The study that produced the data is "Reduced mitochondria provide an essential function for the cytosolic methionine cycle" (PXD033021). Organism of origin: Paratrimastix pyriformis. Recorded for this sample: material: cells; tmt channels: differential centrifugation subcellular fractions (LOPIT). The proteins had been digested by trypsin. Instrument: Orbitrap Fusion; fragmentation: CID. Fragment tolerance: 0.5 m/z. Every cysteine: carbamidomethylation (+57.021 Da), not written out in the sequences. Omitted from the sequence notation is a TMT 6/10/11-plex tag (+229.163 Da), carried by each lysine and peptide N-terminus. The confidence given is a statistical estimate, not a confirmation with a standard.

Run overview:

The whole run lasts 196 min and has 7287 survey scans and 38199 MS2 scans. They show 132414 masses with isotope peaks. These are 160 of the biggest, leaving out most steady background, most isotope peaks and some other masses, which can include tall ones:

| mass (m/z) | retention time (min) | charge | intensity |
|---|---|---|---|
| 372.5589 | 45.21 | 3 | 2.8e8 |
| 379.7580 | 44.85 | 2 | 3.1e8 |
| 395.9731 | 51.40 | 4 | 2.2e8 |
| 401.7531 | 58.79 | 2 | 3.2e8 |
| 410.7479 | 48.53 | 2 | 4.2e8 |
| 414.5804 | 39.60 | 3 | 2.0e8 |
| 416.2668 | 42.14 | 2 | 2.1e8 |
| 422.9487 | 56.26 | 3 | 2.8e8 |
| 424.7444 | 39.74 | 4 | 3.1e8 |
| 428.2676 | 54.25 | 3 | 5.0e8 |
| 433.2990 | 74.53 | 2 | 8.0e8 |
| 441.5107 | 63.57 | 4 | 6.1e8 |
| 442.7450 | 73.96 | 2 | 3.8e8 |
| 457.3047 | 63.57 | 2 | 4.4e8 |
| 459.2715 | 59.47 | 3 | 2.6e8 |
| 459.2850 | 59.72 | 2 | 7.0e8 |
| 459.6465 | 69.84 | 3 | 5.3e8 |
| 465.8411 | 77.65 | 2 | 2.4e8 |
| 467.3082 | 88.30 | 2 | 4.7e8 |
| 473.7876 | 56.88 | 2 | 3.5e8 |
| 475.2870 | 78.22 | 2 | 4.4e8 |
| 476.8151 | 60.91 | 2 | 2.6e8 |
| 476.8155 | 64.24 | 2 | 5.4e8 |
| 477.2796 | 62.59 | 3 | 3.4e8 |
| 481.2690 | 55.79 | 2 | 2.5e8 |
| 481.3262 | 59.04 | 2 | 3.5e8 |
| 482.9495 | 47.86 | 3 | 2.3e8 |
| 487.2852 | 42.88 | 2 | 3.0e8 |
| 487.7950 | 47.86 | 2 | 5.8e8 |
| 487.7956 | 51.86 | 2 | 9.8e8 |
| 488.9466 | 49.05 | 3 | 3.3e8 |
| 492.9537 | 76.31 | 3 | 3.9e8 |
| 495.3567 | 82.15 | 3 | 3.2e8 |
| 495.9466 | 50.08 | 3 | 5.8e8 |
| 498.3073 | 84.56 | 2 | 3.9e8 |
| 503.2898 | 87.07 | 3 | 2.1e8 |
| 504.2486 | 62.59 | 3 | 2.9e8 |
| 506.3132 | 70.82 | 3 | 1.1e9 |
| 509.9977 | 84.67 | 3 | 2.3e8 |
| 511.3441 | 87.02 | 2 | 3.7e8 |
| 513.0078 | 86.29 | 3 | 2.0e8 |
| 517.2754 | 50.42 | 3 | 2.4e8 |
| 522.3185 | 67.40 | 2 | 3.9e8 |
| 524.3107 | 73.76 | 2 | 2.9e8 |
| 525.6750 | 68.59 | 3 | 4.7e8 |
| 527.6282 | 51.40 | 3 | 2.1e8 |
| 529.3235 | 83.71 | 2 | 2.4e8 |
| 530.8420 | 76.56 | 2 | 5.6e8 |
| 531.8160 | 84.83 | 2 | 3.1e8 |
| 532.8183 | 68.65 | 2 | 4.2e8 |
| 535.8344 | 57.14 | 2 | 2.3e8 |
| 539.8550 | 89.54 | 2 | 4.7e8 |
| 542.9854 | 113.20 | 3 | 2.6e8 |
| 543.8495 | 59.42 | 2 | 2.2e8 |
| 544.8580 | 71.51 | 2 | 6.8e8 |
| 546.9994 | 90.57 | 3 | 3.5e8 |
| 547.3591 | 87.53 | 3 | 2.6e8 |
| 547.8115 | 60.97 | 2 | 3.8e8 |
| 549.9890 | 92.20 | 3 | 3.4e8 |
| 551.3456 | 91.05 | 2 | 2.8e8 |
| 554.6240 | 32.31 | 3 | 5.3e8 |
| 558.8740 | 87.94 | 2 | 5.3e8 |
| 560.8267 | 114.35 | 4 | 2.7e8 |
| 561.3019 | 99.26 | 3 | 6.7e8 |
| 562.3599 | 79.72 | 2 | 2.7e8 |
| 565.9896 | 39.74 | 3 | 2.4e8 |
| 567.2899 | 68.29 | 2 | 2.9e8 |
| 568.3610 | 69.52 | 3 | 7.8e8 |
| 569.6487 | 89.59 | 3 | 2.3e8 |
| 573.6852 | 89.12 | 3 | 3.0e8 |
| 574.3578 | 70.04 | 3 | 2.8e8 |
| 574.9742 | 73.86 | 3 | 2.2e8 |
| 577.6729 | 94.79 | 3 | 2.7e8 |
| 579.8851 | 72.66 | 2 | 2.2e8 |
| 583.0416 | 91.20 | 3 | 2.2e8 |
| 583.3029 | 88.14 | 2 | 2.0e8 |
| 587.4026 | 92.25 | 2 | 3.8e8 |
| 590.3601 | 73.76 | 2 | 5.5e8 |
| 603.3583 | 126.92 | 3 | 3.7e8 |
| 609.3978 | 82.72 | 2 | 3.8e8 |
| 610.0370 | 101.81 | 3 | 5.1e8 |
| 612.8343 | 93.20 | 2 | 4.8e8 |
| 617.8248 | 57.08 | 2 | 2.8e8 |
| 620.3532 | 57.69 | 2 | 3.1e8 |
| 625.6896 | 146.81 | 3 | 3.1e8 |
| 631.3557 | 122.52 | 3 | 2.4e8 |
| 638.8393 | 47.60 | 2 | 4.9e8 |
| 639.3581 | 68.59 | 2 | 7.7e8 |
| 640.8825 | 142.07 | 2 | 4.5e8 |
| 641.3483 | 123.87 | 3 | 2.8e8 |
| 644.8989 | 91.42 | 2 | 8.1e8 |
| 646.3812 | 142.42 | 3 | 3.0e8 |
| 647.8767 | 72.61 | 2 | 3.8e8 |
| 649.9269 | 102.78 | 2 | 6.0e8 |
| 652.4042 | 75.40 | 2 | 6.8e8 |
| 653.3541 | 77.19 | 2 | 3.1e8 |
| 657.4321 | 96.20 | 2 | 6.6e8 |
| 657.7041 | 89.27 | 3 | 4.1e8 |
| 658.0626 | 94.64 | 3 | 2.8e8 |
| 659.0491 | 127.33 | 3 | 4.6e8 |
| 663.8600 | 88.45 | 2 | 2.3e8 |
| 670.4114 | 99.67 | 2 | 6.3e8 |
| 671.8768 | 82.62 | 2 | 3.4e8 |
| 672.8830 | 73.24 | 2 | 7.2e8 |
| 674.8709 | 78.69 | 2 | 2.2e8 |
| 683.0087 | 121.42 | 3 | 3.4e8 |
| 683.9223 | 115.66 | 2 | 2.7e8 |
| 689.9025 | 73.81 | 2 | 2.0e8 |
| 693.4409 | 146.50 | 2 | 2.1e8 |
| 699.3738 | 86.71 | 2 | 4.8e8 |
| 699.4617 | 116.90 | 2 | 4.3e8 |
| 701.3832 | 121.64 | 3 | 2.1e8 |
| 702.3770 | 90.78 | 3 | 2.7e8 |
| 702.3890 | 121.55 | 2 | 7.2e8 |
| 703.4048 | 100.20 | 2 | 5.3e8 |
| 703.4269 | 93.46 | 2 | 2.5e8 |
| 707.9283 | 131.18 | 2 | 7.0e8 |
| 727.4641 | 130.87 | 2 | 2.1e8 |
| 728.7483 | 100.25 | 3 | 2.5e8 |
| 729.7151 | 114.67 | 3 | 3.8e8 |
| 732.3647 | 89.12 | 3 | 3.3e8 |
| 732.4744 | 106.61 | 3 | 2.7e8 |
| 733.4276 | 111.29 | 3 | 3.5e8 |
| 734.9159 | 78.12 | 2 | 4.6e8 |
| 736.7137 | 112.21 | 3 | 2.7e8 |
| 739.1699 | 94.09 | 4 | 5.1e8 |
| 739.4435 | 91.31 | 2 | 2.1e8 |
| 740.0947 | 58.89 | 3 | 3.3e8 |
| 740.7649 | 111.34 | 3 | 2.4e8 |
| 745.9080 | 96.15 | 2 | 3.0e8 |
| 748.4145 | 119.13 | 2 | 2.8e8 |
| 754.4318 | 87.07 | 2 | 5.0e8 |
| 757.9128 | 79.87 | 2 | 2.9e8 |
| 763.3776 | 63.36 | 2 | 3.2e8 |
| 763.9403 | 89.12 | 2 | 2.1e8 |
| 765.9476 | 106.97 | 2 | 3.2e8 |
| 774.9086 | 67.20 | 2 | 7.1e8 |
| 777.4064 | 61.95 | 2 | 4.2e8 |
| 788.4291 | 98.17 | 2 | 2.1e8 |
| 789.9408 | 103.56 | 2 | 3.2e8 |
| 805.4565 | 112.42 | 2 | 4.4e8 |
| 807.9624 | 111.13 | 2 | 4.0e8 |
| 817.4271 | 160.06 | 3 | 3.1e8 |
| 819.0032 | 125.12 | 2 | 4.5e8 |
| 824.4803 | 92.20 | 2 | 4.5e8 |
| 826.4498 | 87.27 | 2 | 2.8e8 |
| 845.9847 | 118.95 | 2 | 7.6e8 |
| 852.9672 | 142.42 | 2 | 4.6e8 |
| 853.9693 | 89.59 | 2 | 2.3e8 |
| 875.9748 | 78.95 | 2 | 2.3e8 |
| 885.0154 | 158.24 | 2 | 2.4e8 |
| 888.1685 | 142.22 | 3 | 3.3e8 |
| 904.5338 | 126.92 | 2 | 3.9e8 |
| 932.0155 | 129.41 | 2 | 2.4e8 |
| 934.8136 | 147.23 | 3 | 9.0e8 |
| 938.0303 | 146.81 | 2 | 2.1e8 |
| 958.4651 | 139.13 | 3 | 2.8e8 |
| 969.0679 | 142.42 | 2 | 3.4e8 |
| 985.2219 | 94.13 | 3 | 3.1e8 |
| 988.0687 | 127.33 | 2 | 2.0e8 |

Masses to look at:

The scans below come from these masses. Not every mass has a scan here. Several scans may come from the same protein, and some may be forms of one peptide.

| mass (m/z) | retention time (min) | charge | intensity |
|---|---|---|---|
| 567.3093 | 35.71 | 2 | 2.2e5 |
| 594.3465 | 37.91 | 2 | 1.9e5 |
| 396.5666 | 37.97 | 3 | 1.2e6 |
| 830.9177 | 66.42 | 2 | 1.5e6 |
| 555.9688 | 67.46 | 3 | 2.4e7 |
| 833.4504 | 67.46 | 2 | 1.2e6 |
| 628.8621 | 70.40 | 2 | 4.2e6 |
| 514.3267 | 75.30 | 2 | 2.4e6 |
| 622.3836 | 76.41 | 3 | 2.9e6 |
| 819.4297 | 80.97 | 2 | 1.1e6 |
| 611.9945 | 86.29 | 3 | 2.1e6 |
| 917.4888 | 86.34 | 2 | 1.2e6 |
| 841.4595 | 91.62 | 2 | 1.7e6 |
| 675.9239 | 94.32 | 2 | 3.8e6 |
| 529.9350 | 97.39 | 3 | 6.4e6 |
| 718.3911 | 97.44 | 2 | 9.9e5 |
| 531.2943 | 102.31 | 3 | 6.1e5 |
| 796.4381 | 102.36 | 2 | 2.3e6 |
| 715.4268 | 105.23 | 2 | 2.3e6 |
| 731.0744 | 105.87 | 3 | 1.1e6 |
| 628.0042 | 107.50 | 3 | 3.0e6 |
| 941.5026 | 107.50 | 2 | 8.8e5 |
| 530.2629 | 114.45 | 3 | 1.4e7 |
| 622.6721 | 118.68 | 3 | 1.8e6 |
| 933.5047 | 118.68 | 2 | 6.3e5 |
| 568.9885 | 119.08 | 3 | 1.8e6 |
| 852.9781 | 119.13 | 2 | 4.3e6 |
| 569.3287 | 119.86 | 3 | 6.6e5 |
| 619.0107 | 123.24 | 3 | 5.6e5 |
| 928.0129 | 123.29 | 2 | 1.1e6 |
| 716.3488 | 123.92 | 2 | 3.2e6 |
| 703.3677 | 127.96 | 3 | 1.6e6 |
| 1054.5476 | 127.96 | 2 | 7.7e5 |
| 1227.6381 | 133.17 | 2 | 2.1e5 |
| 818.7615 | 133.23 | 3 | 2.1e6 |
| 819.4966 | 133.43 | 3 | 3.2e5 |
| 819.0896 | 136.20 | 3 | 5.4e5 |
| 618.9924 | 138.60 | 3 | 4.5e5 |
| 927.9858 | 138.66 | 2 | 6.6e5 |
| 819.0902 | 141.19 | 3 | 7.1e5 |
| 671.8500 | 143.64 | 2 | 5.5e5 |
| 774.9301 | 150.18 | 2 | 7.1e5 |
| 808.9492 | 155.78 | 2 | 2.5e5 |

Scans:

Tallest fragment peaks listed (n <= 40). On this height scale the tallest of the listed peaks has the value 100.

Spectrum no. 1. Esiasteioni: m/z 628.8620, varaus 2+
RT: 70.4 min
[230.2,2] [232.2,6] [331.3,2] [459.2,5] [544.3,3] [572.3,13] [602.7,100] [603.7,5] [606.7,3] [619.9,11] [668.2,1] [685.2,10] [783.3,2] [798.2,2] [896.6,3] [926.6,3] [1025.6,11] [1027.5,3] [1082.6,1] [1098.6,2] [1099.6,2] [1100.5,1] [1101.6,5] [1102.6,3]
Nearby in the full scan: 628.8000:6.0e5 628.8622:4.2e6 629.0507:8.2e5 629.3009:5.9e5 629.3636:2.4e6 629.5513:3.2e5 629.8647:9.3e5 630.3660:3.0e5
Rank 1: TQIPNIEGR
P(correct): 99%
Runners-up: none in contention
Ions assigned:
232.2 y2
685.2 y6
926.6 y8
331.3 b1
459.2 b2
572.3 b3
783.3 b5
896.6 b6
1025.6 b7
1082.6 b8
544.3 a3
619.9 parent-H2O++

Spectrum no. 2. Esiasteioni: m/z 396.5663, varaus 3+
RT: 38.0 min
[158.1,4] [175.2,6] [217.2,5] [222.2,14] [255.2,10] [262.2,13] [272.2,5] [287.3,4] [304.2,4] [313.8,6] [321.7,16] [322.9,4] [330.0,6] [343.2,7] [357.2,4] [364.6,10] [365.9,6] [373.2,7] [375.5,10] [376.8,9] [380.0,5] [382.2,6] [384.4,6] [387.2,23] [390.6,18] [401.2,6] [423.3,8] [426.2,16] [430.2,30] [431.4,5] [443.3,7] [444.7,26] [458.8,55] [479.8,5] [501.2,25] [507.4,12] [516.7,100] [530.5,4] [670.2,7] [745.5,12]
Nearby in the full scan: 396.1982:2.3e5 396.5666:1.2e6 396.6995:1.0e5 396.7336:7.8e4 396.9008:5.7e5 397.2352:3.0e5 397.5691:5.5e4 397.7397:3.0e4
Rank 1: GRPFASAPR
P(correct): 99%
Runners-up: none in contention
Ions assigned:
175.2 y1
272.2 y2
343.2 y3
430.2 y4
501.2 y5
745.5 y7
373.2 y7++
287.3 b1
443.3 b2
222.2 b2++
380.0 b5++
423.3 b6++
458.8 b7++
507.4 b8++
158.1 y1-NH3
255.2 y2-NH3
426.2 b2-NH3
390.6 parent-H2O+++
431.4 y4 iso1

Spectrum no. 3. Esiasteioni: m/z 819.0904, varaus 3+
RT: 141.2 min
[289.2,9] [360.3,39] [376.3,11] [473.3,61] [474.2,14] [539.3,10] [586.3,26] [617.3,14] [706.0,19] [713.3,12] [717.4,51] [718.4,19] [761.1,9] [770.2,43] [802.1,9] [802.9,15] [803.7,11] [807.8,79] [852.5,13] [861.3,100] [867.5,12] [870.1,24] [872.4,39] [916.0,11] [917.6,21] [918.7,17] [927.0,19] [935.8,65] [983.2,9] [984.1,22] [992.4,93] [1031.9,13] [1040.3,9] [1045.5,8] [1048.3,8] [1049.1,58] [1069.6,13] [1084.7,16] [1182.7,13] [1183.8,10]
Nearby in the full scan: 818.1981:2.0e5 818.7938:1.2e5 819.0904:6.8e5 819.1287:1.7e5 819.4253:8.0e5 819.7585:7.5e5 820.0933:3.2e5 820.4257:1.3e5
Rank 1: unassigned

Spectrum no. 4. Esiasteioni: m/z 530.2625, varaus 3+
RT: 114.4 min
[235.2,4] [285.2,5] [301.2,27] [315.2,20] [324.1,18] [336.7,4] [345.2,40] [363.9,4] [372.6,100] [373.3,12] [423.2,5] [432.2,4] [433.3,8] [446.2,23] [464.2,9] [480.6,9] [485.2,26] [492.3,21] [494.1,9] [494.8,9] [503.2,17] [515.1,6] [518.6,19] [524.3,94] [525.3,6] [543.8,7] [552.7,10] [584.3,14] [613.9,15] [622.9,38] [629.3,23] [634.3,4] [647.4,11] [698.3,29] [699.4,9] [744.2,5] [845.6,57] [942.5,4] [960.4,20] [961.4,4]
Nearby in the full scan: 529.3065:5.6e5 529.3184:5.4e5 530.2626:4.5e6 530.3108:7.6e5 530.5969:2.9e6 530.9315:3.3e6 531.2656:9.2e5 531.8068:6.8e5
Rank 1: DFHN(+0.98)FNVYFR
P(correct): 99%
Runners-up: none in contention
Ions assigned:
485.2 y3
584.3 y4
698.3 y5
845.6 y6
423.2 y6++
960.4 y7
480.6 y7++
622.9 y9++
345.2 b1
492.3 b2
629.3 b3
315.2 b3++
744.2 b4
372.6 b4++
446.2 b5++
503.2 b6++
552.7 b7++
634.3 b8++
494.1 b6-H2O++
543.8 b7-H2O++
464.2 a2
524.3 parent-H2O+++
699.4 y5 iso1
961.4 y7 iso1

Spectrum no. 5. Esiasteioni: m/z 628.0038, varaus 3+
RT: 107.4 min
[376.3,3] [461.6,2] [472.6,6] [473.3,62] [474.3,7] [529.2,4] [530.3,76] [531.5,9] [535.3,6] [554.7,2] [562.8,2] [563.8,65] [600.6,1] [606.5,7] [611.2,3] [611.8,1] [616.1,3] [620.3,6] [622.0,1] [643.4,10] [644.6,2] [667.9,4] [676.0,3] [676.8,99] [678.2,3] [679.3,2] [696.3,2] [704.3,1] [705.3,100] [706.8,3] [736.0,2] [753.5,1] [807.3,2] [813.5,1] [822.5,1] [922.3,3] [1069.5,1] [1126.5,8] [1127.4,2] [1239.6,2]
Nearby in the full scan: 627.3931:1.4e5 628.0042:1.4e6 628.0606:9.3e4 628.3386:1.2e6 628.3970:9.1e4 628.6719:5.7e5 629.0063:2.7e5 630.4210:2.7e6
Rank 1: CM(+15.99)AAGADFGLLGPK
P(correct): 99%
Runners-up: none in contention
Ions assigned:
376.3 y1
473.3 y2
530.3 y3
643.4 y4
807.3 b6
922.3 b7
1069.5 b8
535.3 b8++
1126.5 b9
563.8 b9++
1239.6 b10
620.3 b10++
676.8 b11++
705.3 b12++
611.2 b10-H2O++
667.9 b11-H2O++
474.3 y2 iso1
644.6 y4 iso1
1127.4 b9 iso1

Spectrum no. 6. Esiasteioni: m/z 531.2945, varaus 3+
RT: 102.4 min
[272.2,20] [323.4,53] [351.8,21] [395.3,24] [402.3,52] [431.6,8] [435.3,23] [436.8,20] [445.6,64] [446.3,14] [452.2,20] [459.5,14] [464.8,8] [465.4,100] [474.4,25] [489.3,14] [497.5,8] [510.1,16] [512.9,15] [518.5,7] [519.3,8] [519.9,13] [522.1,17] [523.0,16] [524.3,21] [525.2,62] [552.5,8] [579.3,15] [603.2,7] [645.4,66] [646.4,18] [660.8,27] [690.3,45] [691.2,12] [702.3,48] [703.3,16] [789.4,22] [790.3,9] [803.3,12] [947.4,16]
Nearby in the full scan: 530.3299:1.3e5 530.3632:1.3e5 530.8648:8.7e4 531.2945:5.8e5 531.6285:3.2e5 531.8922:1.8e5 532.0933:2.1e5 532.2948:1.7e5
Rank 1: YPAELSGPLYPR
P(correct): 99%
Runners-up: none in contention
Ions assigned:
272.2 y2
435.3 y3
645.4 y5
323.4 y5++
702.3 y6
351.8 y6++
789.4 y7
395.3 y7++
452.2 y8++
690.3 b4
803.3 b5
402.3 b5++
445.6 b6++
947.4 b7
474.4 b7++
579.3 b9++
660.8 b10++
436.8 b6-H2O++
465.4 b7-H2O++
525.2 parent-H2O+++
646.4 y5 iso1
691.2 b4 iso1
703.3 y6 iso1
790.3 y7 iso1

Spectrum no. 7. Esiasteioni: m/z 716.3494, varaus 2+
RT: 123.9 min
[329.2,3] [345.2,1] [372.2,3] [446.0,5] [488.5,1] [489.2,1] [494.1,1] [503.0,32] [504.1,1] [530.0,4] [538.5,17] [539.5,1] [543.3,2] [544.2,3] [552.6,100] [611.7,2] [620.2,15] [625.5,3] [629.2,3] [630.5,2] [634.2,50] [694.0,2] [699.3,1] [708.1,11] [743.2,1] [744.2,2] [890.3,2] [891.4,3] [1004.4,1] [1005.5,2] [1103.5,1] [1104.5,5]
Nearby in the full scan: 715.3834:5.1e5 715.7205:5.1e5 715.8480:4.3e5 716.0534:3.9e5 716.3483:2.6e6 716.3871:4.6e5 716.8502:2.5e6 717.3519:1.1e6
Compared with scan 4, the neutral mass is about 157.08 Da lighter. The peaks in common include scan 4's b3, b4++, b6++, b7++ and b8++. Shifted by that mass, divided by the ion's charge: scan 4's y9++ to 544.2 (y8++ here).
Rank 1: DFHNFNVYF
P(correct): 99%
Runners-up: none in contention
Ions assigned:
329.2 y2
544.2 y8++
629.2 b3
372.2 b4++
1004.4 b6
503.0 b6++
1103.5 b7
552.6 b7++
634.2 b8++

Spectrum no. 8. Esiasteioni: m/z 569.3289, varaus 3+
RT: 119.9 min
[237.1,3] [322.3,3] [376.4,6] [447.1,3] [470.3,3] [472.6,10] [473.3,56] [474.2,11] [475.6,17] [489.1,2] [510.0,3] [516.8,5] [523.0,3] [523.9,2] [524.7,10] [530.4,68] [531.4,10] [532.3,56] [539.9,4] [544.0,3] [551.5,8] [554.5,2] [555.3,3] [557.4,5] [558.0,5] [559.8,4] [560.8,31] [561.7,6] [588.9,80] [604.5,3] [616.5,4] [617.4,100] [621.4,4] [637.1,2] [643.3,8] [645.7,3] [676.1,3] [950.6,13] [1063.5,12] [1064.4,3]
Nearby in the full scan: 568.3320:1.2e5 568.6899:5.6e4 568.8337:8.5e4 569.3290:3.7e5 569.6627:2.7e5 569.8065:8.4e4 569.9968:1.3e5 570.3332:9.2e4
Compared with scan 5, this peptide measures about 176.02 Da lighter. Recurring here: scan 5's y1, y2, y3 and y4. Moved by the same mass, divided by the ion's charge: that scan's b8++ to 447.1 (b7++ here), b9 to 950.6 (b8 here), b9++ to 475.6 (b8++ here), b10 to 1063.5 (b9 here), b10++ to 532.3 (b9++ here).
Rank 1: MAAGADFGLLGPK
P(correct): 99%
Runners-up: none in contention
Ions assigned:
376.4 y1
473.3 y2
530.4 y3
643.3 y4
322.3 y4++
447.1 b7++
950.6 b8
475.6 b8++
1063.5 b9
532.3 b9++
588.9 b10++
617.4 b11++
472.6 y7-NH3++
474.2 y2 iso1
531.4 y3 iso1
1064.4 b9 iso1

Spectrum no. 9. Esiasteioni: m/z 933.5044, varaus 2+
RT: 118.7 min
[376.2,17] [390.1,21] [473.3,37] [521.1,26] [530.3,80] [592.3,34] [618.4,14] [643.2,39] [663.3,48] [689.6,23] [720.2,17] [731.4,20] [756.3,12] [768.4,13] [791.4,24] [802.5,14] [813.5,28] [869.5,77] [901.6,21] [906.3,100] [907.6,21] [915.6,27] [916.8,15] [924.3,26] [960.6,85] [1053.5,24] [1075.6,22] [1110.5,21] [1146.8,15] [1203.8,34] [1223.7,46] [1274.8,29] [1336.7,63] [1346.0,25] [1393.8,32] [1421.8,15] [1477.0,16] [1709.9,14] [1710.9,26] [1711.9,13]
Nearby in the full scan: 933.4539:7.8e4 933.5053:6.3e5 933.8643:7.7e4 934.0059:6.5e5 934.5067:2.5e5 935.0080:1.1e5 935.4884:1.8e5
Against scan 5, this peptide measures about 16.00 Da lighter. Shared peaks include that scan's y1, y2, y3 and y4. Moved by the same mass: scan 5's b6 to 791.4, b7 to 906.3, b8 to 1053.5, b9 to 1110.5, b10 to 1223.7.
Rank 1: CMAAGADFGLLGPK
P(correct): 99%
Runners-up: none in contention
Ions assigned:
376.2 y1
473.3 y2
530.3 y3
643.2 y4
756.3 y5
813.5 y6
960.6 y7
1075.6 y8
1146.8 y9
1203.8 y10
1274.8 y11
1346.0 y12
1477.0 y13
390.1 b1
521.1 b2
592.3 b3
663.3 b4
720.2 b5
791.4 b6
906.3 b7
1053.5 b8
1110.5 b9
1223.7 b10
1336.7 b11
1393.8 b12
924.3 parent-H2O++

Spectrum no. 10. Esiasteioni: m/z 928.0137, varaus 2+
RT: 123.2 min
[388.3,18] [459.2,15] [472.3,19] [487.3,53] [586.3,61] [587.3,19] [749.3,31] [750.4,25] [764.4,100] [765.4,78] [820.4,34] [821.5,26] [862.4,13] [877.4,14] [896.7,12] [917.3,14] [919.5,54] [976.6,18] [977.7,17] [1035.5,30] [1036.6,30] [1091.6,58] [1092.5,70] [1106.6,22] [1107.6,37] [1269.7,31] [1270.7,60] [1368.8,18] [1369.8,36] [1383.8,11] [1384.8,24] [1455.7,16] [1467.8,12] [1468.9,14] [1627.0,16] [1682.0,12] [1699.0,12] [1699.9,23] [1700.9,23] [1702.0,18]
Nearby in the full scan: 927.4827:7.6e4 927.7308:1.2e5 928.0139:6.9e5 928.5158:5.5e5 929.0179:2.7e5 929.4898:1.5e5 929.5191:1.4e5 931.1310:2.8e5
Rank 1: GTVVYAGVDYEAILR
P(correct): 99%
Runners-up: none in contention
Ions assigned:
472.3 y4
764.4 y6
1035.5 y9
1106.6 y10
1269.7 y11
1368.8 y12
1467.8 y13
388.3 b2
487.3 b3
586.3 b4
749.3 b5
820.4 b6
877.4 b7
976.6 b8
1091.6 b9
1383.8 b11
862.4 y7-NH3
459.2 a3
919.5 parent-H2O++
587.3 b4 iso1

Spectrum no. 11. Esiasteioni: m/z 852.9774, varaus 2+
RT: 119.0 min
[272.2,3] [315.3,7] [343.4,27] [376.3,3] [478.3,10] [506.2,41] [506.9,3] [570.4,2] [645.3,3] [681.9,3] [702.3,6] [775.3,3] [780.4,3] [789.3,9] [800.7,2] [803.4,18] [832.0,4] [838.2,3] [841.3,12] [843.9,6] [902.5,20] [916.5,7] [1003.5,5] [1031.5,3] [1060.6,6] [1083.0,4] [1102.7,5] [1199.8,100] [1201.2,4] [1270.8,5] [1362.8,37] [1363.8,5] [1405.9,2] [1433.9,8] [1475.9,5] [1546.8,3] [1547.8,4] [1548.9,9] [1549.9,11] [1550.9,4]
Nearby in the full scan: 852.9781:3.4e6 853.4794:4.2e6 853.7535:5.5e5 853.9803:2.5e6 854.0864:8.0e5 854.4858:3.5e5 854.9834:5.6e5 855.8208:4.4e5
Against scan 6, the neutral mass is about 113.08 Da heavier. The peaks in common include scan 6's y2, y5, y6 and y7. Moved by the same mass: that scan's b4 to 803.4 (b5 here), b5 to 916.5 (b6 here), b7 to 1060.6 (b8 here).
Rank 1: LYPAELSGPLYPR
P(correct): 99%
Runners-up: none in contention
Ions assigned:
272.2 y2
645.3 y5
702.3 y6
789.3 y7
902.5 y8
1031.5 y9
1102.7 y10
1199.8 y11
1362.8 y12
681.9 y12++
343.4 b1
506.2 b2
803.4 b5
916.5 b6
1003.5 b7
1060.6 b8
1270.8 b10
1433.9 b11
315.3 a1
478.3 a2
775.3 a5
1405.9 a11
1363.8 y12 iso1

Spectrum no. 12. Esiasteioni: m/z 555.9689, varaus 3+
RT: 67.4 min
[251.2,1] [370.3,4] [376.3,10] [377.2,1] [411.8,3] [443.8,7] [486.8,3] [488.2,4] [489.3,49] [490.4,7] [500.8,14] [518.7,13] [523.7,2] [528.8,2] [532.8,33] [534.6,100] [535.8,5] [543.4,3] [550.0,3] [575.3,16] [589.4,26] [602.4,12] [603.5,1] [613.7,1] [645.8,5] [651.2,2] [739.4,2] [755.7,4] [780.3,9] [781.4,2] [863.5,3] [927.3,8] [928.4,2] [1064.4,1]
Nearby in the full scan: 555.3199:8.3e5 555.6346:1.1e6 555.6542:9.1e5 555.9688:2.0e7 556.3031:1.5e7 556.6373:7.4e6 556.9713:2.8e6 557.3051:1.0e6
Rank 1: EEYEM(+15.99)HILK
P(correct): 99%
Runners-up: none in contention
Ions assigned:
376.3 y1
489.3 y2
602.4 y3
739.4 y4
370.3 y4++
443.8 y5++
488.2 b2
780.3 b4
927.3 b5
1064.4 b6
532.8 b6++
589.4 b7++
523.7 b6-H2O++
550.0 parent-H2O+++
377.2 y1 iso1
490.4 y2 iso1
603.5 y3 iso1
781.4 b4 iso1
928.4 b5 iso1

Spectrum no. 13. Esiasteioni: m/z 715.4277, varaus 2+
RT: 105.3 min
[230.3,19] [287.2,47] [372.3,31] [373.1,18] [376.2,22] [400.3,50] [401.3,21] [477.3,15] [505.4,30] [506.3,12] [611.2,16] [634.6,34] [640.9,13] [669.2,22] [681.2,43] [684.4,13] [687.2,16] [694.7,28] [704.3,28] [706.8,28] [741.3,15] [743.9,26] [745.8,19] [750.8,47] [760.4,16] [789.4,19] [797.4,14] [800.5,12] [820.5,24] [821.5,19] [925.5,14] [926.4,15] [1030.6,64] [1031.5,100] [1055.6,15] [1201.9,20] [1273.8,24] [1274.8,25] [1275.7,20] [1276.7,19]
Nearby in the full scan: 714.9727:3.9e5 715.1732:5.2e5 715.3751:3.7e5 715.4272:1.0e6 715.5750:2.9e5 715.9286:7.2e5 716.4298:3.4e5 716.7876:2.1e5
Rank 1: GLPIWEEK
P(correct): 99%
Runners-up: none in contention
Ions assigned:
376.2 y1
505.4 y2
820.5 y4
1030.6 y6
287.2 b1
400.3 b2
925.5 b6
372.3 a2
506.3 y2 iso1

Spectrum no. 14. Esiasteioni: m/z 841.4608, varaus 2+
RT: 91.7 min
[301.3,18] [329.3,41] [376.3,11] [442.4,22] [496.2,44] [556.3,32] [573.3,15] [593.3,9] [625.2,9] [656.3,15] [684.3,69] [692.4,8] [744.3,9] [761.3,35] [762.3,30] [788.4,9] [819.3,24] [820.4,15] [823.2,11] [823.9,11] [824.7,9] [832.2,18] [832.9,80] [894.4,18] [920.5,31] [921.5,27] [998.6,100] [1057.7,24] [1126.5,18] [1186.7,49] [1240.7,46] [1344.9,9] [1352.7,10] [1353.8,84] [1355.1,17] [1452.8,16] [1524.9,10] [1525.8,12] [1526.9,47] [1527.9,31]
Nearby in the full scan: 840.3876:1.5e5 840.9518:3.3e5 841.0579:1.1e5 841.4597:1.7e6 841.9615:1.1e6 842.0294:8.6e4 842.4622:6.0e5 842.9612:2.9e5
Rank 1: VLNQPLYEGTYR
P(correct): 99%
Runners-up: none in contention
Ions assigned:
496.2 y4
625.2 y5
788.4 y6
998.6 y8
1126.5 y9
1240.7 y10
1353.8 y11
329.3 b1
442.4 b2
556.3 b3
684.3 b4
1057.7 b7
1186.7 b8
1344.9 b10
301.3 a1
832.9 parent-H2O++

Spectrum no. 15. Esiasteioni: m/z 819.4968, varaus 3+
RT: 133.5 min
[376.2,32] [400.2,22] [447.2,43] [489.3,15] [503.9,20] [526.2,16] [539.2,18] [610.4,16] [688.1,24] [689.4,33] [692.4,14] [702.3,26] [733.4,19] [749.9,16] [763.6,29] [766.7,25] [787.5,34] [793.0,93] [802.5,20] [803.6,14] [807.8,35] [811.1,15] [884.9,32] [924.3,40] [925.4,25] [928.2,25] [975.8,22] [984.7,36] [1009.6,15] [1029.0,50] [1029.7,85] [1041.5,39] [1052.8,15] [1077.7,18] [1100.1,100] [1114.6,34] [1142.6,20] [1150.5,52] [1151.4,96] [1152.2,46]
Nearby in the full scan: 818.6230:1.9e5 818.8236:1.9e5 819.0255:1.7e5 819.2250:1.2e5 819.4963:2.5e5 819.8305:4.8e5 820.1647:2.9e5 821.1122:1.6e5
Rank 1: GLPIWEEKNLESLIK
P(correct): 99%
Runners-up: none in contention
Ions assigned:
376.2 y1
489.3 y2
689.4 y4
702.3 y8++
766.7 y9++
924.3 y11++
1029.0 y13++
400.2 b2
610.4 b4
763.6 b9++
884.9 b11++
928.2 b12++
984.7 b13++
1041.5 b14++
811.1 b10-H2O++

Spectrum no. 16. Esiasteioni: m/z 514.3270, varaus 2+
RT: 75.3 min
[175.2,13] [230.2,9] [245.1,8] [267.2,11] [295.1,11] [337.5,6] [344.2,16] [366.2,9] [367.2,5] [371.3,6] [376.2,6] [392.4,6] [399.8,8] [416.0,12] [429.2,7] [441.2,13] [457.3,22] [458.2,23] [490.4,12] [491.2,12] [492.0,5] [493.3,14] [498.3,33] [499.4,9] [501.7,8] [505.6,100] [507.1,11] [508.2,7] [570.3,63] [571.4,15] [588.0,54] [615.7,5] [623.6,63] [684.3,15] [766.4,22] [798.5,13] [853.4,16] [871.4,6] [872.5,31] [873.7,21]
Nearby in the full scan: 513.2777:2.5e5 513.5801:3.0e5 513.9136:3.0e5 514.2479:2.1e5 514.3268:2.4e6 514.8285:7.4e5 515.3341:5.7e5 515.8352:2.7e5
Rank 1: NLLPVSR
P(correct): 98%
Runners-up: none in contention
Ions assigned:
175.2 y1
458.2 y4
684.3 y6
344.2 b1
457.3 b2
570.3 b3
766.4 b5
853.4 b6
245.1 y2-NH3
441.2 y4-NH3
429.2 a2
505.6 parent-H2O++

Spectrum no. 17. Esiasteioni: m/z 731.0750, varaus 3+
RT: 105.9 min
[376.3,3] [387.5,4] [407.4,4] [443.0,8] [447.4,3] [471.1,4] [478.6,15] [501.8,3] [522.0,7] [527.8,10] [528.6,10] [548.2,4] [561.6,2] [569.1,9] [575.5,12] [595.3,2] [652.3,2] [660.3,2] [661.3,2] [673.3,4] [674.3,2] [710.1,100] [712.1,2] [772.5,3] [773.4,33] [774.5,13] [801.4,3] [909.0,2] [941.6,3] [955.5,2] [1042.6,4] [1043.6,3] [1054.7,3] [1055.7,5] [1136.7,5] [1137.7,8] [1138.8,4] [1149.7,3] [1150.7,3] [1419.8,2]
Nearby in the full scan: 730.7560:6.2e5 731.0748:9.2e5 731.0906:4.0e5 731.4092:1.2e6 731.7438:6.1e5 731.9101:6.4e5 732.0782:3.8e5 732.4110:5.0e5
Rank 1: RPSVWFFPGDPQTAK
P(correct): 99%
Runners-up: none in contention
Ions assigned:
376.3 y1
447.4 y2
773.4 y5
387.5 y5++
1042.6 y8
522.0 y8++
501.8 b6++
1149.7 b7
575.5 b7++
710.1 b10++
774.5 y5 iso1
1043.6 y8 iso1

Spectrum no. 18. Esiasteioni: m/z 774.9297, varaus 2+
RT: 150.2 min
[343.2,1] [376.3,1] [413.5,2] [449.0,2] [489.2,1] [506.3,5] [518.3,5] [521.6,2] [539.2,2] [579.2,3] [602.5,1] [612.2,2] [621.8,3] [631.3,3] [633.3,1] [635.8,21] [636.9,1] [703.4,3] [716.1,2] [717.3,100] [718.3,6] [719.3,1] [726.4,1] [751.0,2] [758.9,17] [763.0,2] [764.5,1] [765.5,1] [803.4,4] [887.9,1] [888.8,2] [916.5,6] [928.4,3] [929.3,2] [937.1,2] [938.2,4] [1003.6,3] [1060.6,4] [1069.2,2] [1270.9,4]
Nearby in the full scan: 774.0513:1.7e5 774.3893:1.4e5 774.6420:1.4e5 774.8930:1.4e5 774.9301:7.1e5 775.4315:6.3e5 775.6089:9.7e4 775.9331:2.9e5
Compared with scan 11, the neutral mass is about 156.10 Da lighter. The peaks in common include scan 11's b1, b2, b5, b6, b7, b8 and b10.
Rank 1: LYPAELSGPLYP
P(correct): 90%
Runners-up: none in contention
Ions assigned:
343.2 b1
506.3 b2
803.4 b5
916.5 b6
1003.6 b7
1060.6 b8
1270.9 b10
928.4 y9-H2O
929.3 y9-H2O iso1

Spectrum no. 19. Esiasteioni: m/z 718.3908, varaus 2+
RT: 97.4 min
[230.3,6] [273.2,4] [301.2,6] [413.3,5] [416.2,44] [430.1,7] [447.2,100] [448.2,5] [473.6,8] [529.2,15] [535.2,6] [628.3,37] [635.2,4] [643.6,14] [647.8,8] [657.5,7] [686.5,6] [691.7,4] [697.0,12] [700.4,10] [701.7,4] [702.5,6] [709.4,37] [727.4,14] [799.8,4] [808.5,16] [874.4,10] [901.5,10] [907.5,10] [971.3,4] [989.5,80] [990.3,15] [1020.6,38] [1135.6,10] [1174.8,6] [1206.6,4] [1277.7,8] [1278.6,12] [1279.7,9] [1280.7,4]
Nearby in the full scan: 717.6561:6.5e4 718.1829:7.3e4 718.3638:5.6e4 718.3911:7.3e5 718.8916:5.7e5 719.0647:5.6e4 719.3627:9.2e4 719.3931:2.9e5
Rank 1: ADLVVFDGQSR
P(correct): 99%
Runners-up: none in contention
Ions assigned:
447.2 y4
808.5 y7
907.5 y8
1020.6 y9
1135.6 y10
301.2 b1
416.2 b2
529.2 b3
628.3 b4
727.4 b5
874.4 b6
989.5 b7
1174.8 b9
430.1 y4-NH3
273.2 a1
448.2 y4 iso1

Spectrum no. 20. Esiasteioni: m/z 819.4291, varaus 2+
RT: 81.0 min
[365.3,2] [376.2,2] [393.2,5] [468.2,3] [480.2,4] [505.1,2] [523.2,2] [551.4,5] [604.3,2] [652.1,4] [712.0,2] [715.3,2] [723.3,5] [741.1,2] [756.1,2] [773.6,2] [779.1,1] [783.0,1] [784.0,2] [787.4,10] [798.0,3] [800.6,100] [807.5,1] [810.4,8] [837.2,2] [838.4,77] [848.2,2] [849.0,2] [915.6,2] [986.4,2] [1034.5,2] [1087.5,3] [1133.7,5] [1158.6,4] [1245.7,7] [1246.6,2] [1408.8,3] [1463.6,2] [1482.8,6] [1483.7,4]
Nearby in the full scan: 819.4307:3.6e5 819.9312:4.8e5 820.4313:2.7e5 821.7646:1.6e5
Rank 1: YSATADPVVCVAR
P(correct): 99%
Runners-up: none in contention
Ions assigned:
505.1 y4
604.3 y5
800.6 y7
915.6 y8
1087.5 y10
1158.6 y11
1245.7 y12
393.2 b1
480.2 b2
551.4 b3
652.1 b4
723.3 b5
838.4 b6
1034.5 b8
1133.7 b9
1463.6 b12
365.3 a1
523.2 a3
1246.6 y12 iso1

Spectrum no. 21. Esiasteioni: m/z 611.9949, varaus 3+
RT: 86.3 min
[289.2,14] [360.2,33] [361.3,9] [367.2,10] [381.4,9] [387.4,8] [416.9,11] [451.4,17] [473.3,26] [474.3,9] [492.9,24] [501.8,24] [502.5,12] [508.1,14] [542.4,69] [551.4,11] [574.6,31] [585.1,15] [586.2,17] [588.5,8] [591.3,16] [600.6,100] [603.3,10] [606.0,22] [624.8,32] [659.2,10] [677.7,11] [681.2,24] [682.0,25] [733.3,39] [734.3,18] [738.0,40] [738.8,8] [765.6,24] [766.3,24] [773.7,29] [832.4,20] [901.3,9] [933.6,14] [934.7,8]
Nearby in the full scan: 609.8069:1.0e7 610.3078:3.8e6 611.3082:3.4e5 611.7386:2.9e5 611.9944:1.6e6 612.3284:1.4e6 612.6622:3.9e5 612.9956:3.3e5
Rank 1: SDLNNQTVM(+15.99)IIANR
P(correct): 99%
Runners-up: none in contention
Ions assigned:
289.2 y2
360.2 y3
473.3 y4
586.2 y5
733.3 y6
367.2 y6++
832.4 y7
416.9 y7++
933.6 y8
588.5 y10++
659.2 b4
387.4 b5++
901.3 b6
501.8 b7++
551.4 b8++
624.8 b9++
738.0 b11++
773.7 b12++
492.9 b7-H2O++
542.4 b8-H2O++
606.0 parent-H2O+++
361.3 y3 iso1
474.3 y4 iso1
734.3 y6 iso1
934.7 y8 iso1

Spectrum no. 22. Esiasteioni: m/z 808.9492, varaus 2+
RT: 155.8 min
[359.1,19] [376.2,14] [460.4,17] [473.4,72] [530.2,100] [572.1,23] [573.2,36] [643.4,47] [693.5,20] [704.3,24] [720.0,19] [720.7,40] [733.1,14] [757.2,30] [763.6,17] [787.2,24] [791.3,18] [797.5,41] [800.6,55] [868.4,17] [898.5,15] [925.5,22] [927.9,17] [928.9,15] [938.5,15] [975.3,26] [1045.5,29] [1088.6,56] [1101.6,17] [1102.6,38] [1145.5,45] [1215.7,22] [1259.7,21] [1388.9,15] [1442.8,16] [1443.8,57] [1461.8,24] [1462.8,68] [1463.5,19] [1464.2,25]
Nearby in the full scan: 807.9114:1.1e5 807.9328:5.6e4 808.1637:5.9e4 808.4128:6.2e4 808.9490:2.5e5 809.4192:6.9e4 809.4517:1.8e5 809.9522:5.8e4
Rank 1: ETLFFAYLLDR
P(correct): 99%
Runners-up: none in contention
Ions assigned:
376.2 y6++
359.1 b1
460.4 b2
573.2 b3
938.5 b6
1101.6 b7
1442.8 b10

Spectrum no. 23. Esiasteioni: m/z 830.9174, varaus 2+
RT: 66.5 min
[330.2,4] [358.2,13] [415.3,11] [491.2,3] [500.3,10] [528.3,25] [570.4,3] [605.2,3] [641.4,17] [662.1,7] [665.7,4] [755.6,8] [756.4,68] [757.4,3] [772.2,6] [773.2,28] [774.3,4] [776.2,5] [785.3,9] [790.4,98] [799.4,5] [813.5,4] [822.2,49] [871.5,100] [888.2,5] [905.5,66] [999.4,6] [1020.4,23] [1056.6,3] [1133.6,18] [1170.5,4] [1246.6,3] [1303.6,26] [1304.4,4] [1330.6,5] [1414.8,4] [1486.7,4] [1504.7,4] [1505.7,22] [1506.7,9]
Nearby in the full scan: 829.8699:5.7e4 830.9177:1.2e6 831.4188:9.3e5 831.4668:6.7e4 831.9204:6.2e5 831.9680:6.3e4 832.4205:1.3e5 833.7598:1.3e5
Rank 1: QGLIDDQGNCVGR
P(correct): 99%
Runners-up: none in contention
Ions assigned:
491.2 y4
605.2 y5
662.1 y6
790.4 y7
905.5 y8
1020.4 y9
1133.6 y10
1246.6 y11
1303.6 y12
358.2 b1
415.3 b2
528.3 b3
641.4 b4
756.4 b5
871.5 b6
999.4 b7
1056.6 b8
1170.5 b9
1330.6 b10
1486.7 b12
773.2 y7-NH3
888.2 y8-NH3
330.2 a1
500.3 a3
822.2 parent-H2O++
757.4 b5 iso1
774.3 y7-NH3 iso1
1304.4 y12 iso1

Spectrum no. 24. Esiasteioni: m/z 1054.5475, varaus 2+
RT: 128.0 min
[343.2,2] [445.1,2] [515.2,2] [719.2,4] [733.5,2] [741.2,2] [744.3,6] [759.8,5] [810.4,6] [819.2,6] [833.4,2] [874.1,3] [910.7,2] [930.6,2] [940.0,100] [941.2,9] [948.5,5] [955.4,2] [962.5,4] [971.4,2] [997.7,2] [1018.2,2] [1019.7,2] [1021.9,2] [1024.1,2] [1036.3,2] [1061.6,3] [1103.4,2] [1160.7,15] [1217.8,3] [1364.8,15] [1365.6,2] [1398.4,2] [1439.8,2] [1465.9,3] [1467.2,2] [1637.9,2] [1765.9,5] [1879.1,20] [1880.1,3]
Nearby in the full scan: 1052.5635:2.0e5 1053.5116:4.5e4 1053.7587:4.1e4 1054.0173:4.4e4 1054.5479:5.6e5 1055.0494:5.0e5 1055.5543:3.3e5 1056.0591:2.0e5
Rank 1: QSPQYEVVGFTATQIPN
P(correct): 99%
Runners-up: none in contention
Ions assigned:
343.2 y3
744.3 y7
948.5 y9
445.1 b2
962.5 b6
1061.6 b7
1160.7 b8
1217.8 b9
1364.8 b10
1465.9 b11
1637.9 b13
1765.9 b14
1879.1 b15
930.6 y9-H2O
1365.6 b10 iso1
1880.1 b15 iso1

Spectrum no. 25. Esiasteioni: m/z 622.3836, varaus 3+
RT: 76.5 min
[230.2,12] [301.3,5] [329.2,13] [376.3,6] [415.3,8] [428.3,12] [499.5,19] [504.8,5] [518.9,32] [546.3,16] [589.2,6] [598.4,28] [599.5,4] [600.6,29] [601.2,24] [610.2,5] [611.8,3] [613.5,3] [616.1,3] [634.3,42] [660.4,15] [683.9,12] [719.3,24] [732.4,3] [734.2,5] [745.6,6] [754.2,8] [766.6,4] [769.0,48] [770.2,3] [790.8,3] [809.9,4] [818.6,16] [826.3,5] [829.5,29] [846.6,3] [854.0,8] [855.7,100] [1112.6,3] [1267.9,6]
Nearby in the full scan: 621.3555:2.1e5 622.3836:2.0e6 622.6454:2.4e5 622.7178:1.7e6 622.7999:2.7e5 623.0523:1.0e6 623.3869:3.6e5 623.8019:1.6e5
Rank 1: VVAVPAGGRPGEGLK
P(correct): 99%
Runners-up: none in contention
Ions assigned:
376.3 y1
546.3 y3
732.4 y5
829.5 y6
415.3 y6++
1267.9 y11
634.3 y11++
683.9 y12++
719.3 y13++
769.0 y14++
329.2 b1
428.3 b2
499.5 b3
598.4 b4
766.6 b6
518.9 b9++
660.4 b12++
745.6 b14++
301.3 a1
599.5 b4 iso1

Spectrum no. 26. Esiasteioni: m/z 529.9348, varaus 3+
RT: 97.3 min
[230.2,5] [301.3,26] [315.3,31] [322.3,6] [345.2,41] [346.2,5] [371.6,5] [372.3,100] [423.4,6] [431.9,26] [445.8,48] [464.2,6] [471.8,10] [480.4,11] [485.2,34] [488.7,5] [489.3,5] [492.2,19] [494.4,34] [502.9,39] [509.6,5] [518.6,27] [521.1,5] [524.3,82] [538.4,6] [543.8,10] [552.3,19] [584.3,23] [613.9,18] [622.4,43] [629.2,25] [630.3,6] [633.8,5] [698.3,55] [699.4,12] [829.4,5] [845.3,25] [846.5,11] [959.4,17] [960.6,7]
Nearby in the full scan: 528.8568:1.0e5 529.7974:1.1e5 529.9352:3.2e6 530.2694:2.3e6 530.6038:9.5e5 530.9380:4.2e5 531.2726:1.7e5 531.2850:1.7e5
Against scan 4, this peptide measures about 0.98 Da lighter. The peaks in common include scan 4's b7++, y3, y4, y5, y6, y6++, y7++ and y9++.
Rank 1: DFHNFNVYFR
P(correct): 99%
Runners-up: none in contention
Ions assigned:
322.3 y2
485.2 y3
584.3 y4
698.3 y5
845.3 y6
423.4 y6++
959.4 y7
480.4 y7++
622.4 y9++
345.2 b1
492.2 b2
629.2 b3
315.3 b3++
372.3 b4++
445.8 b5++
502.9 b6++
552.3 b7++
633.8 b8++
464.2 a2
524.3 parent-H2O+++
630.3 b3 iso1
699.4 y5 iso1
846.5 y6 iso1
960.6 y7 iso1

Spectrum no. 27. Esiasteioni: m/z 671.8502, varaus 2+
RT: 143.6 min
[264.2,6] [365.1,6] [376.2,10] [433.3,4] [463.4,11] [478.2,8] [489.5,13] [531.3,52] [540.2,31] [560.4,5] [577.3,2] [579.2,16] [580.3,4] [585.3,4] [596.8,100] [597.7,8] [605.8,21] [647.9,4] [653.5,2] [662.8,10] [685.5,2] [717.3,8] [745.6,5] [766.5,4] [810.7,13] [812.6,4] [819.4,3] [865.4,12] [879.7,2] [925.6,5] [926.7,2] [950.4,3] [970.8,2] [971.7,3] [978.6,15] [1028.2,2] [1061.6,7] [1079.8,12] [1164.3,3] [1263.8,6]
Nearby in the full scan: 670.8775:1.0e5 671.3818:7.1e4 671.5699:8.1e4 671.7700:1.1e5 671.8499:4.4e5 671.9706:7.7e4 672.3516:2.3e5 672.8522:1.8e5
Rank 1: YPEFVLTMN
P(correct): 99%
Runners-up: none in contention
Ions assigned:
264.2 y2
365.1 y3
478.2 y4
577.3 y5
950.4 y8
766.5 b4
865.4 b5
978.6 b6
1079.8 b7
560.4 y5-NH3
1061.6 b7-H2O
662.8 parent-H2O++

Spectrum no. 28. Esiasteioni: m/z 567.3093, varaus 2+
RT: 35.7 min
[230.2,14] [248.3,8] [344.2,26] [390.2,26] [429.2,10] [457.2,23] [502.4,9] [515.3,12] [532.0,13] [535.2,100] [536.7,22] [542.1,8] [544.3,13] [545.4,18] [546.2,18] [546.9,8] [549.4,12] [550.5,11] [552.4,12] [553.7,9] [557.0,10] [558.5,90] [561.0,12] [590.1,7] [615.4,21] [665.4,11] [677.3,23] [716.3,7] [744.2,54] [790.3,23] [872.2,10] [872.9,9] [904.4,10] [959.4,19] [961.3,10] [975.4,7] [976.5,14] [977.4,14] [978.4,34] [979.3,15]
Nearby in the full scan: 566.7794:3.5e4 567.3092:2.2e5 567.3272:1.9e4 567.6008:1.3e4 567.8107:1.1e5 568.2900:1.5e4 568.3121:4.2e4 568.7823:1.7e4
Rank 1: NISAEQSR
P(correct): 99%
Runners-up: none in contention
Ions assigned:
390.2 y3
590.1 y5
677.3 y6
790.3 y7
344.2 b1
457.2 b2
544.3 b3
615.4 b4
744.2 b5
959.4 b7
429.2 a2
716.3 a5
558.5 parent-H2O++

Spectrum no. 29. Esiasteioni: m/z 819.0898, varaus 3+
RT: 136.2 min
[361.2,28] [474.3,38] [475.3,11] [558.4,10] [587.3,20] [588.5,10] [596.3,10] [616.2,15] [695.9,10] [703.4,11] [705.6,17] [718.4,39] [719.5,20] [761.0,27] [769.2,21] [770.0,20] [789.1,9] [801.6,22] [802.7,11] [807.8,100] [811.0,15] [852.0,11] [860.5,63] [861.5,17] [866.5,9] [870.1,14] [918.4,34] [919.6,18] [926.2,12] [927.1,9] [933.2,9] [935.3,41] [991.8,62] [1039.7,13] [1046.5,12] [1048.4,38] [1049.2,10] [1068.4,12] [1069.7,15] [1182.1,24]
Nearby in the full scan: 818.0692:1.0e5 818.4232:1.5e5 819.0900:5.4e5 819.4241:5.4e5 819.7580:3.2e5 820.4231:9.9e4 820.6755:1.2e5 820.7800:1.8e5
Rank 1: CILSYSDLNNQTVMIIAN(+0.98)R
P(correct): 95%
Runners-up: none in contention
Ions assigned:
361.2 y3
474.3 y4
587.3 y5
718.4 y6
918.4 y8
1046.5 y9
616.2 b3
703.4 b4
866.5 b5
1068.4 b7
705.6 b10++
769.2 b11++
935.3 b14++
991.8 b15++
1048.4 b16++
811.0 b12-H2O++
860.5 b13-H2O++
719.5 y6 iso1
919.6 y8 iso1

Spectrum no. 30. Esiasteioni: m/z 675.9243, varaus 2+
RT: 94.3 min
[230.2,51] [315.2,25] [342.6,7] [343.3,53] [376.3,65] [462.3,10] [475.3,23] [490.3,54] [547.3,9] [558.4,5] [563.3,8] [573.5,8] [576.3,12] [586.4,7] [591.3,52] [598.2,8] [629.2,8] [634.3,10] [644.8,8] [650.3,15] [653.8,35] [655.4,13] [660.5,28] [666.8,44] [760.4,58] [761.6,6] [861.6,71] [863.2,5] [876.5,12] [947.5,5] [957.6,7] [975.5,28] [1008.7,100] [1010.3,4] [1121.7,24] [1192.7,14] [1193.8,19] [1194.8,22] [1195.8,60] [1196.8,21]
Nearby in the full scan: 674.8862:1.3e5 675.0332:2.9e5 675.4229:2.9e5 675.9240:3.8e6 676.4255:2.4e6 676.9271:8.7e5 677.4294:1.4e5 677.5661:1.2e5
Rank 1: LFTSPTVK
P(correct): 99%
Runners-up: none in contention
Ions assigned:
376.3 y1
475.3 y2
576.3 y3
760.4 y5
861.6 y6
1008.7 y7
343.3 b1
490.3 b2
591.3 b3
876.5 b6
975.5 b7
558.4 y3-H2O
655.4 y4-H2O
573.5 b3-H2O
957.6 b7-H2O
315.2 a1
462.3 a2
563.3 a3
650.3 a4
947.5 a7
666.8 parent-H2O++

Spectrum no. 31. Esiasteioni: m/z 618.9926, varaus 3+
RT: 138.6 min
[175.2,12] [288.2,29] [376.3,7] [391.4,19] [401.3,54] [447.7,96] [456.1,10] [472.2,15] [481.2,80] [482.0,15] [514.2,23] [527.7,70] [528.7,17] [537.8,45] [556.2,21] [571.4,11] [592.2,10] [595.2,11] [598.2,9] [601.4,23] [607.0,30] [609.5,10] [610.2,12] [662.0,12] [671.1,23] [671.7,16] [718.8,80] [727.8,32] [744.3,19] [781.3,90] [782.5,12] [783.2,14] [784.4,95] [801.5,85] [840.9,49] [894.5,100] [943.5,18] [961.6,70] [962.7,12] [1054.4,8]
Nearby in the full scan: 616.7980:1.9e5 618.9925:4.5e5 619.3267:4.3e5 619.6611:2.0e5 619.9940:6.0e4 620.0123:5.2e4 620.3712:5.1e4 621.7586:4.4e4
Rank 1: DYSWICGETLLLR
P(correct): 99%
Runners-up: none in contention
Ions assigned:
175.2 y1
288.2 y2
401.3 y3
744.3 y6
801.5 y7
961.6 y8
481.2 y8++
537.8 y9++
595.2 b3
781.3 b4
391.4 b4++
894.5 b5
1054.4 b6
527.7 b6++
556.2 b7++
671.7 b9++
727.8 b10++
784.4 b11++
840.9 b12++
943.5 y8-H2O
472.2 y8-H2O++
718.8 b10-H2O++
962.7 y8 iso1

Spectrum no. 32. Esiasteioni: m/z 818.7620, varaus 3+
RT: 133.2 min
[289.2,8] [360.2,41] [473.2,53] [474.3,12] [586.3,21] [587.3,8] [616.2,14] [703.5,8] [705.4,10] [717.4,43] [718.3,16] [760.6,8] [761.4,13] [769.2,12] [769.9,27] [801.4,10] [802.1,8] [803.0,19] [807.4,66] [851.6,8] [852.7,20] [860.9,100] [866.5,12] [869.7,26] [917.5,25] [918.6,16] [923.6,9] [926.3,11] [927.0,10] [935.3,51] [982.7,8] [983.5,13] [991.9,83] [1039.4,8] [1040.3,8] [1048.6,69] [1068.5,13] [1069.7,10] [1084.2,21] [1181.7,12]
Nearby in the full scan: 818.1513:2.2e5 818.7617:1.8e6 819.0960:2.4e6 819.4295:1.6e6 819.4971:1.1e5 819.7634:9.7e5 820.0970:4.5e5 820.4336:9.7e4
Relative to scan 29, the neutral mass is about 0.98 Da lighter. Shared peaks include that scan's b3, b5, b7, b10++, b14++ and b15++.
Rank 1: CILSYSDLNNQTVMIIANR
P(correct): 99%
Runners-up: none in contention
Ions assigned:
289.2 y2
360.2 y3
473.2 y4
586.3 y5
717.4 y6
917.5 y8
616.2 b3
866.5 b5
1068.5 b7
1181.7 b8
705.4 b10++
769.9 b11++
869.7 b13++
935.3 b14++
991.9 b15++
982.7 b15-H2O++
474.3 y4 iso1
587.3 y5 iso1
718.3 y6 iso1
918.6 y8 iso1
1069.7 b7 iso1

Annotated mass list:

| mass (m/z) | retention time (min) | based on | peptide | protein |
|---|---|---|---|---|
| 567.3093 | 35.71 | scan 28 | NISAEQSR | Down syndrome critical region protein 3 (DSCR3) (A0ABQ8UVG4) |
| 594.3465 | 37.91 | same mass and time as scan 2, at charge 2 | GRPFASAPR | Dead deah box helicase (A0ABQ8UQE9) |
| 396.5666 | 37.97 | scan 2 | GRPFASAPR | Dead deah box helicase (A0ABQ8UQE9) |
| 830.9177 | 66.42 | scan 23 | QGLIDDQGNCVGR | Dead deah box helicase (A0ABQ8UQE9) |
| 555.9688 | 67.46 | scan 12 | EEYEM(+15.99)HILK | Cobalamin synthesis protein P47K (A0ABQ8UME8) |
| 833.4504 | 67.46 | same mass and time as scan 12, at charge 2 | EEYEM(+15.99)HILK | Cobalamin synthesis protein P47K (A0ABQ8UME8) |
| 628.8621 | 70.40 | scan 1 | TQIPNIEGR | Cobalamin synthesis protein P47K (A0ABQ8UME8) |
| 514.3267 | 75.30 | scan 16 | NLLPVSR | Dead deah box helicase (A0ABQ8UQE9) |
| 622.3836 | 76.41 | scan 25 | VVAVPAGGRPGEGLK | Dead deah box helicase (A0ABQ8UQE9) |
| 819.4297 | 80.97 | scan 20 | YSATADPVVCVAR | Dead deah box helicase (A0ABQ8UQE9) |
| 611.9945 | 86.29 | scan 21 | SDLNNQTVM(+15.99)IIANR | Cobalamin synthesis protein P47K (A0ABQ8UME8) |
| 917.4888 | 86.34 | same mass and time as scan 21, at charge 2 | SDLNNQTVM(+15.99)IIANR | Cobalamin synthesis protein P47K (A0ABQ8UME8) |
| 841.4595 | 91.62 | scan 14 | VLNQPLYEGTYR | Dead deah box helicase (A0ABQ8UQE9) |
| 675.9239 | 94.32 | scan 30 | LFTSPTVK | Down syndrome critical region protein 3 (DSCR3) (A0ABQ8UVG4) |
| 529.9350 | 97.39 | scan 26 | DFHNFNVYFR | Cobalamin synthesis protein P47K (A0ABQ8UME8) |
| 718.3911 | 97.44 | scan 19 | ADLVVFDGQSR | Cobalamin synthesis protein P47K (A0ABQ8UME8) |
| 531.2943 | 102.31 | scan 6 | YPAELSGPLYPR | Cobalamin synthesis protein P47K (A0ABQ8UME8) |
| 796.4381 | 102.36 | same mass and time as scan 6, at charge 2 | YPAELSGPLYPR | Cobalamin synthesis protein P47K (A0ABQ8UME8) |
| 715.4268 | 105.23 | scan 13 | GLPIWEEK | Cobalamin synthesis protein P47K (A0ABQ8UME8) |
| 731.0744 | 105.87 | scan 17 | RPSVWFFPGDPQTAK | Dead deah box helicase (A0ABQ8UQE9) |
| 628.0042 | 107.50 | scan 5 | CM(+15.99)AAGADFGLLGPK | Cobalamin synthesis protein P47K (A0ABQ8UME8) |
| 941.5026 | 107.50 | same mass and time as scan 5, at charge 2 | CM(+15.99)AAGADFGLLGPK | Cobalamin synthesis protein P47K (A0ABQ8UME8) |
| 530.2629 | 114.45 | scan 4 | DFHN(+0.98)FNVYFR | Cobalamin synthesis protein P47K (A0ABQ8UME8) |
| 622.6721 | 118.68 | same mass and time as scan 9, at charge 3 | CMAAGADFGLLGPK | Cobalamin synthesis protein P47K (A0ABQ8UME8) |
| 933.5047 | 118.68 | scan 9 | CMAAGADFGLLGPK | Cobalamin synthesis protein P47K (A0ABQ8UME8) |
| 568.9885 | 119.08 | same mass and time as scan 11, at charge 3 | LYPAELSGPLYPR | Cobalamin synthesis protein P47K (A0ABQ8UME8) |
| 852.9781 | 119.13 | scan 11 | LYPAELSGPLYPR | Cobalamin synthesis protein P47K (A0ABQ8UME8) |
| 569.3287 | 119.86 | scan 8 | MAAGADFGLLGPK | Cobalamin synthesis protein P47K (A0ABQ8UME8) |
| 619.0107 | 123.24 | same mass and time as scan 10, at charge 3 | GTVVYAGVDYEAILR | Cobalamin synthesis protein P47K (A0ABQ8UME8) |
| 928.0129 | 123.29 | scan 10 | GTVVYAGVDYEAILR | Cobalamin synthesis protein P47K (A0ABQ8UME8) |
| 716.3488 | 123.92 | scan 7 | DFHNFNVYF | Cobalamin synthesis protein P47K (A0ABQ8UME8) |
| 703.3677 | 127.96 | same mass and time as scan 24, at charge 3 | QSPQYEVVGFTATQIPN | Cobalamin synthesis protein P47K (A0ABQ8UME8) |
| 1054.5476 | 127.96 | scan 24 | QSPQYEVVGFTATQIPN | Cobalamin synthesis protein P47K (A0ABQ8UME8) |
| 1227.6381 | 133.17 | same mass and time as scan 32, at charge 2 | CILSYSDLNNQTVMIIANR | Cobalamin synthesis protein P47K (A0ABQ8UME8) |
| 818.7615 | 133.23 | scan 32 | CILSYSDLNNQTVMIIANR | Cobalamin synthesis protein P47K (A0ABQ8UME8) |
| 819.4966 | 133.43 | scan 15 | GLPIWEEKNLESLIK | Cobalamin synthesis protein P47K (A0ABQ8UME8) |
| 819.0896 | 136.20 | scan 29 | CILSYSDLNNQTVMIIAN(+0.98)R | Cobalamin synthesis protein P47K (A0ABQ8UME8) |
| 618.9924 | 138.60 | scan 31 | DYSWICGETLLLR | Dead deah box helicase (A0ABQ8UQE9) |
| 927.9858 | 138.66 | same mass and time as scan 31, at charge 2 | DYSWICGETLLLR | Dead deah box helicase (A0ABQ8UQE9) |
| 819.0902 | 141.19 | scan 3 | unknown | - |
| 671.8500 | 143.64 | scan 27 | YPEFVLTMN | Dead deah box helicase (A0ABQ8UQE9) |
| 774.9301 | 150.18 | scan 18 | LYPAELSGPLYP | Cobalamin synthesis protein P47K (A0ABQ8UME8) |
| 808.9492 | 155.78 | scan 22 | ETLFFAYLLDR | Dead deah box helicase (A0ABQ8UQE9) |

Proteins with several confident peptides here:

- Scans 1, 4, 5, 6, 7, 8, 9, 10, 11, 12, 13, 15, 18, 19, 21, 24, 26, 29 and 32: 16 peptides of Cobalamin synthesis protein P47K (PAPYR_6463, A0ABQ8UME8). These scans cover residues 123-133, 576-634, 641-673 and 750-773 of its 1007 residues.
- Scans 2, 14, 16, 17, 20, 22, 23, 25, 27 and 31: 10 peptides of Dead deah box helicase (PAPYR_3135, A0ABQ8UQE9). These scans cover residues 1352-1364, 1428-1436, 1449-1463, 1691-1705, 1776-1784, 2103-2109, 2798-2809, 2831-2843, 2855-2865 and 3108-3120 of its 3163 residues.
- Scans 28 and 30: 2 peptides of Down syndrome critical region protein 3 (DSCR3) (PAPYR_66, A0ABQ8UVG4). These scans cover residues 196-203 and 287-294 of its 337 residues.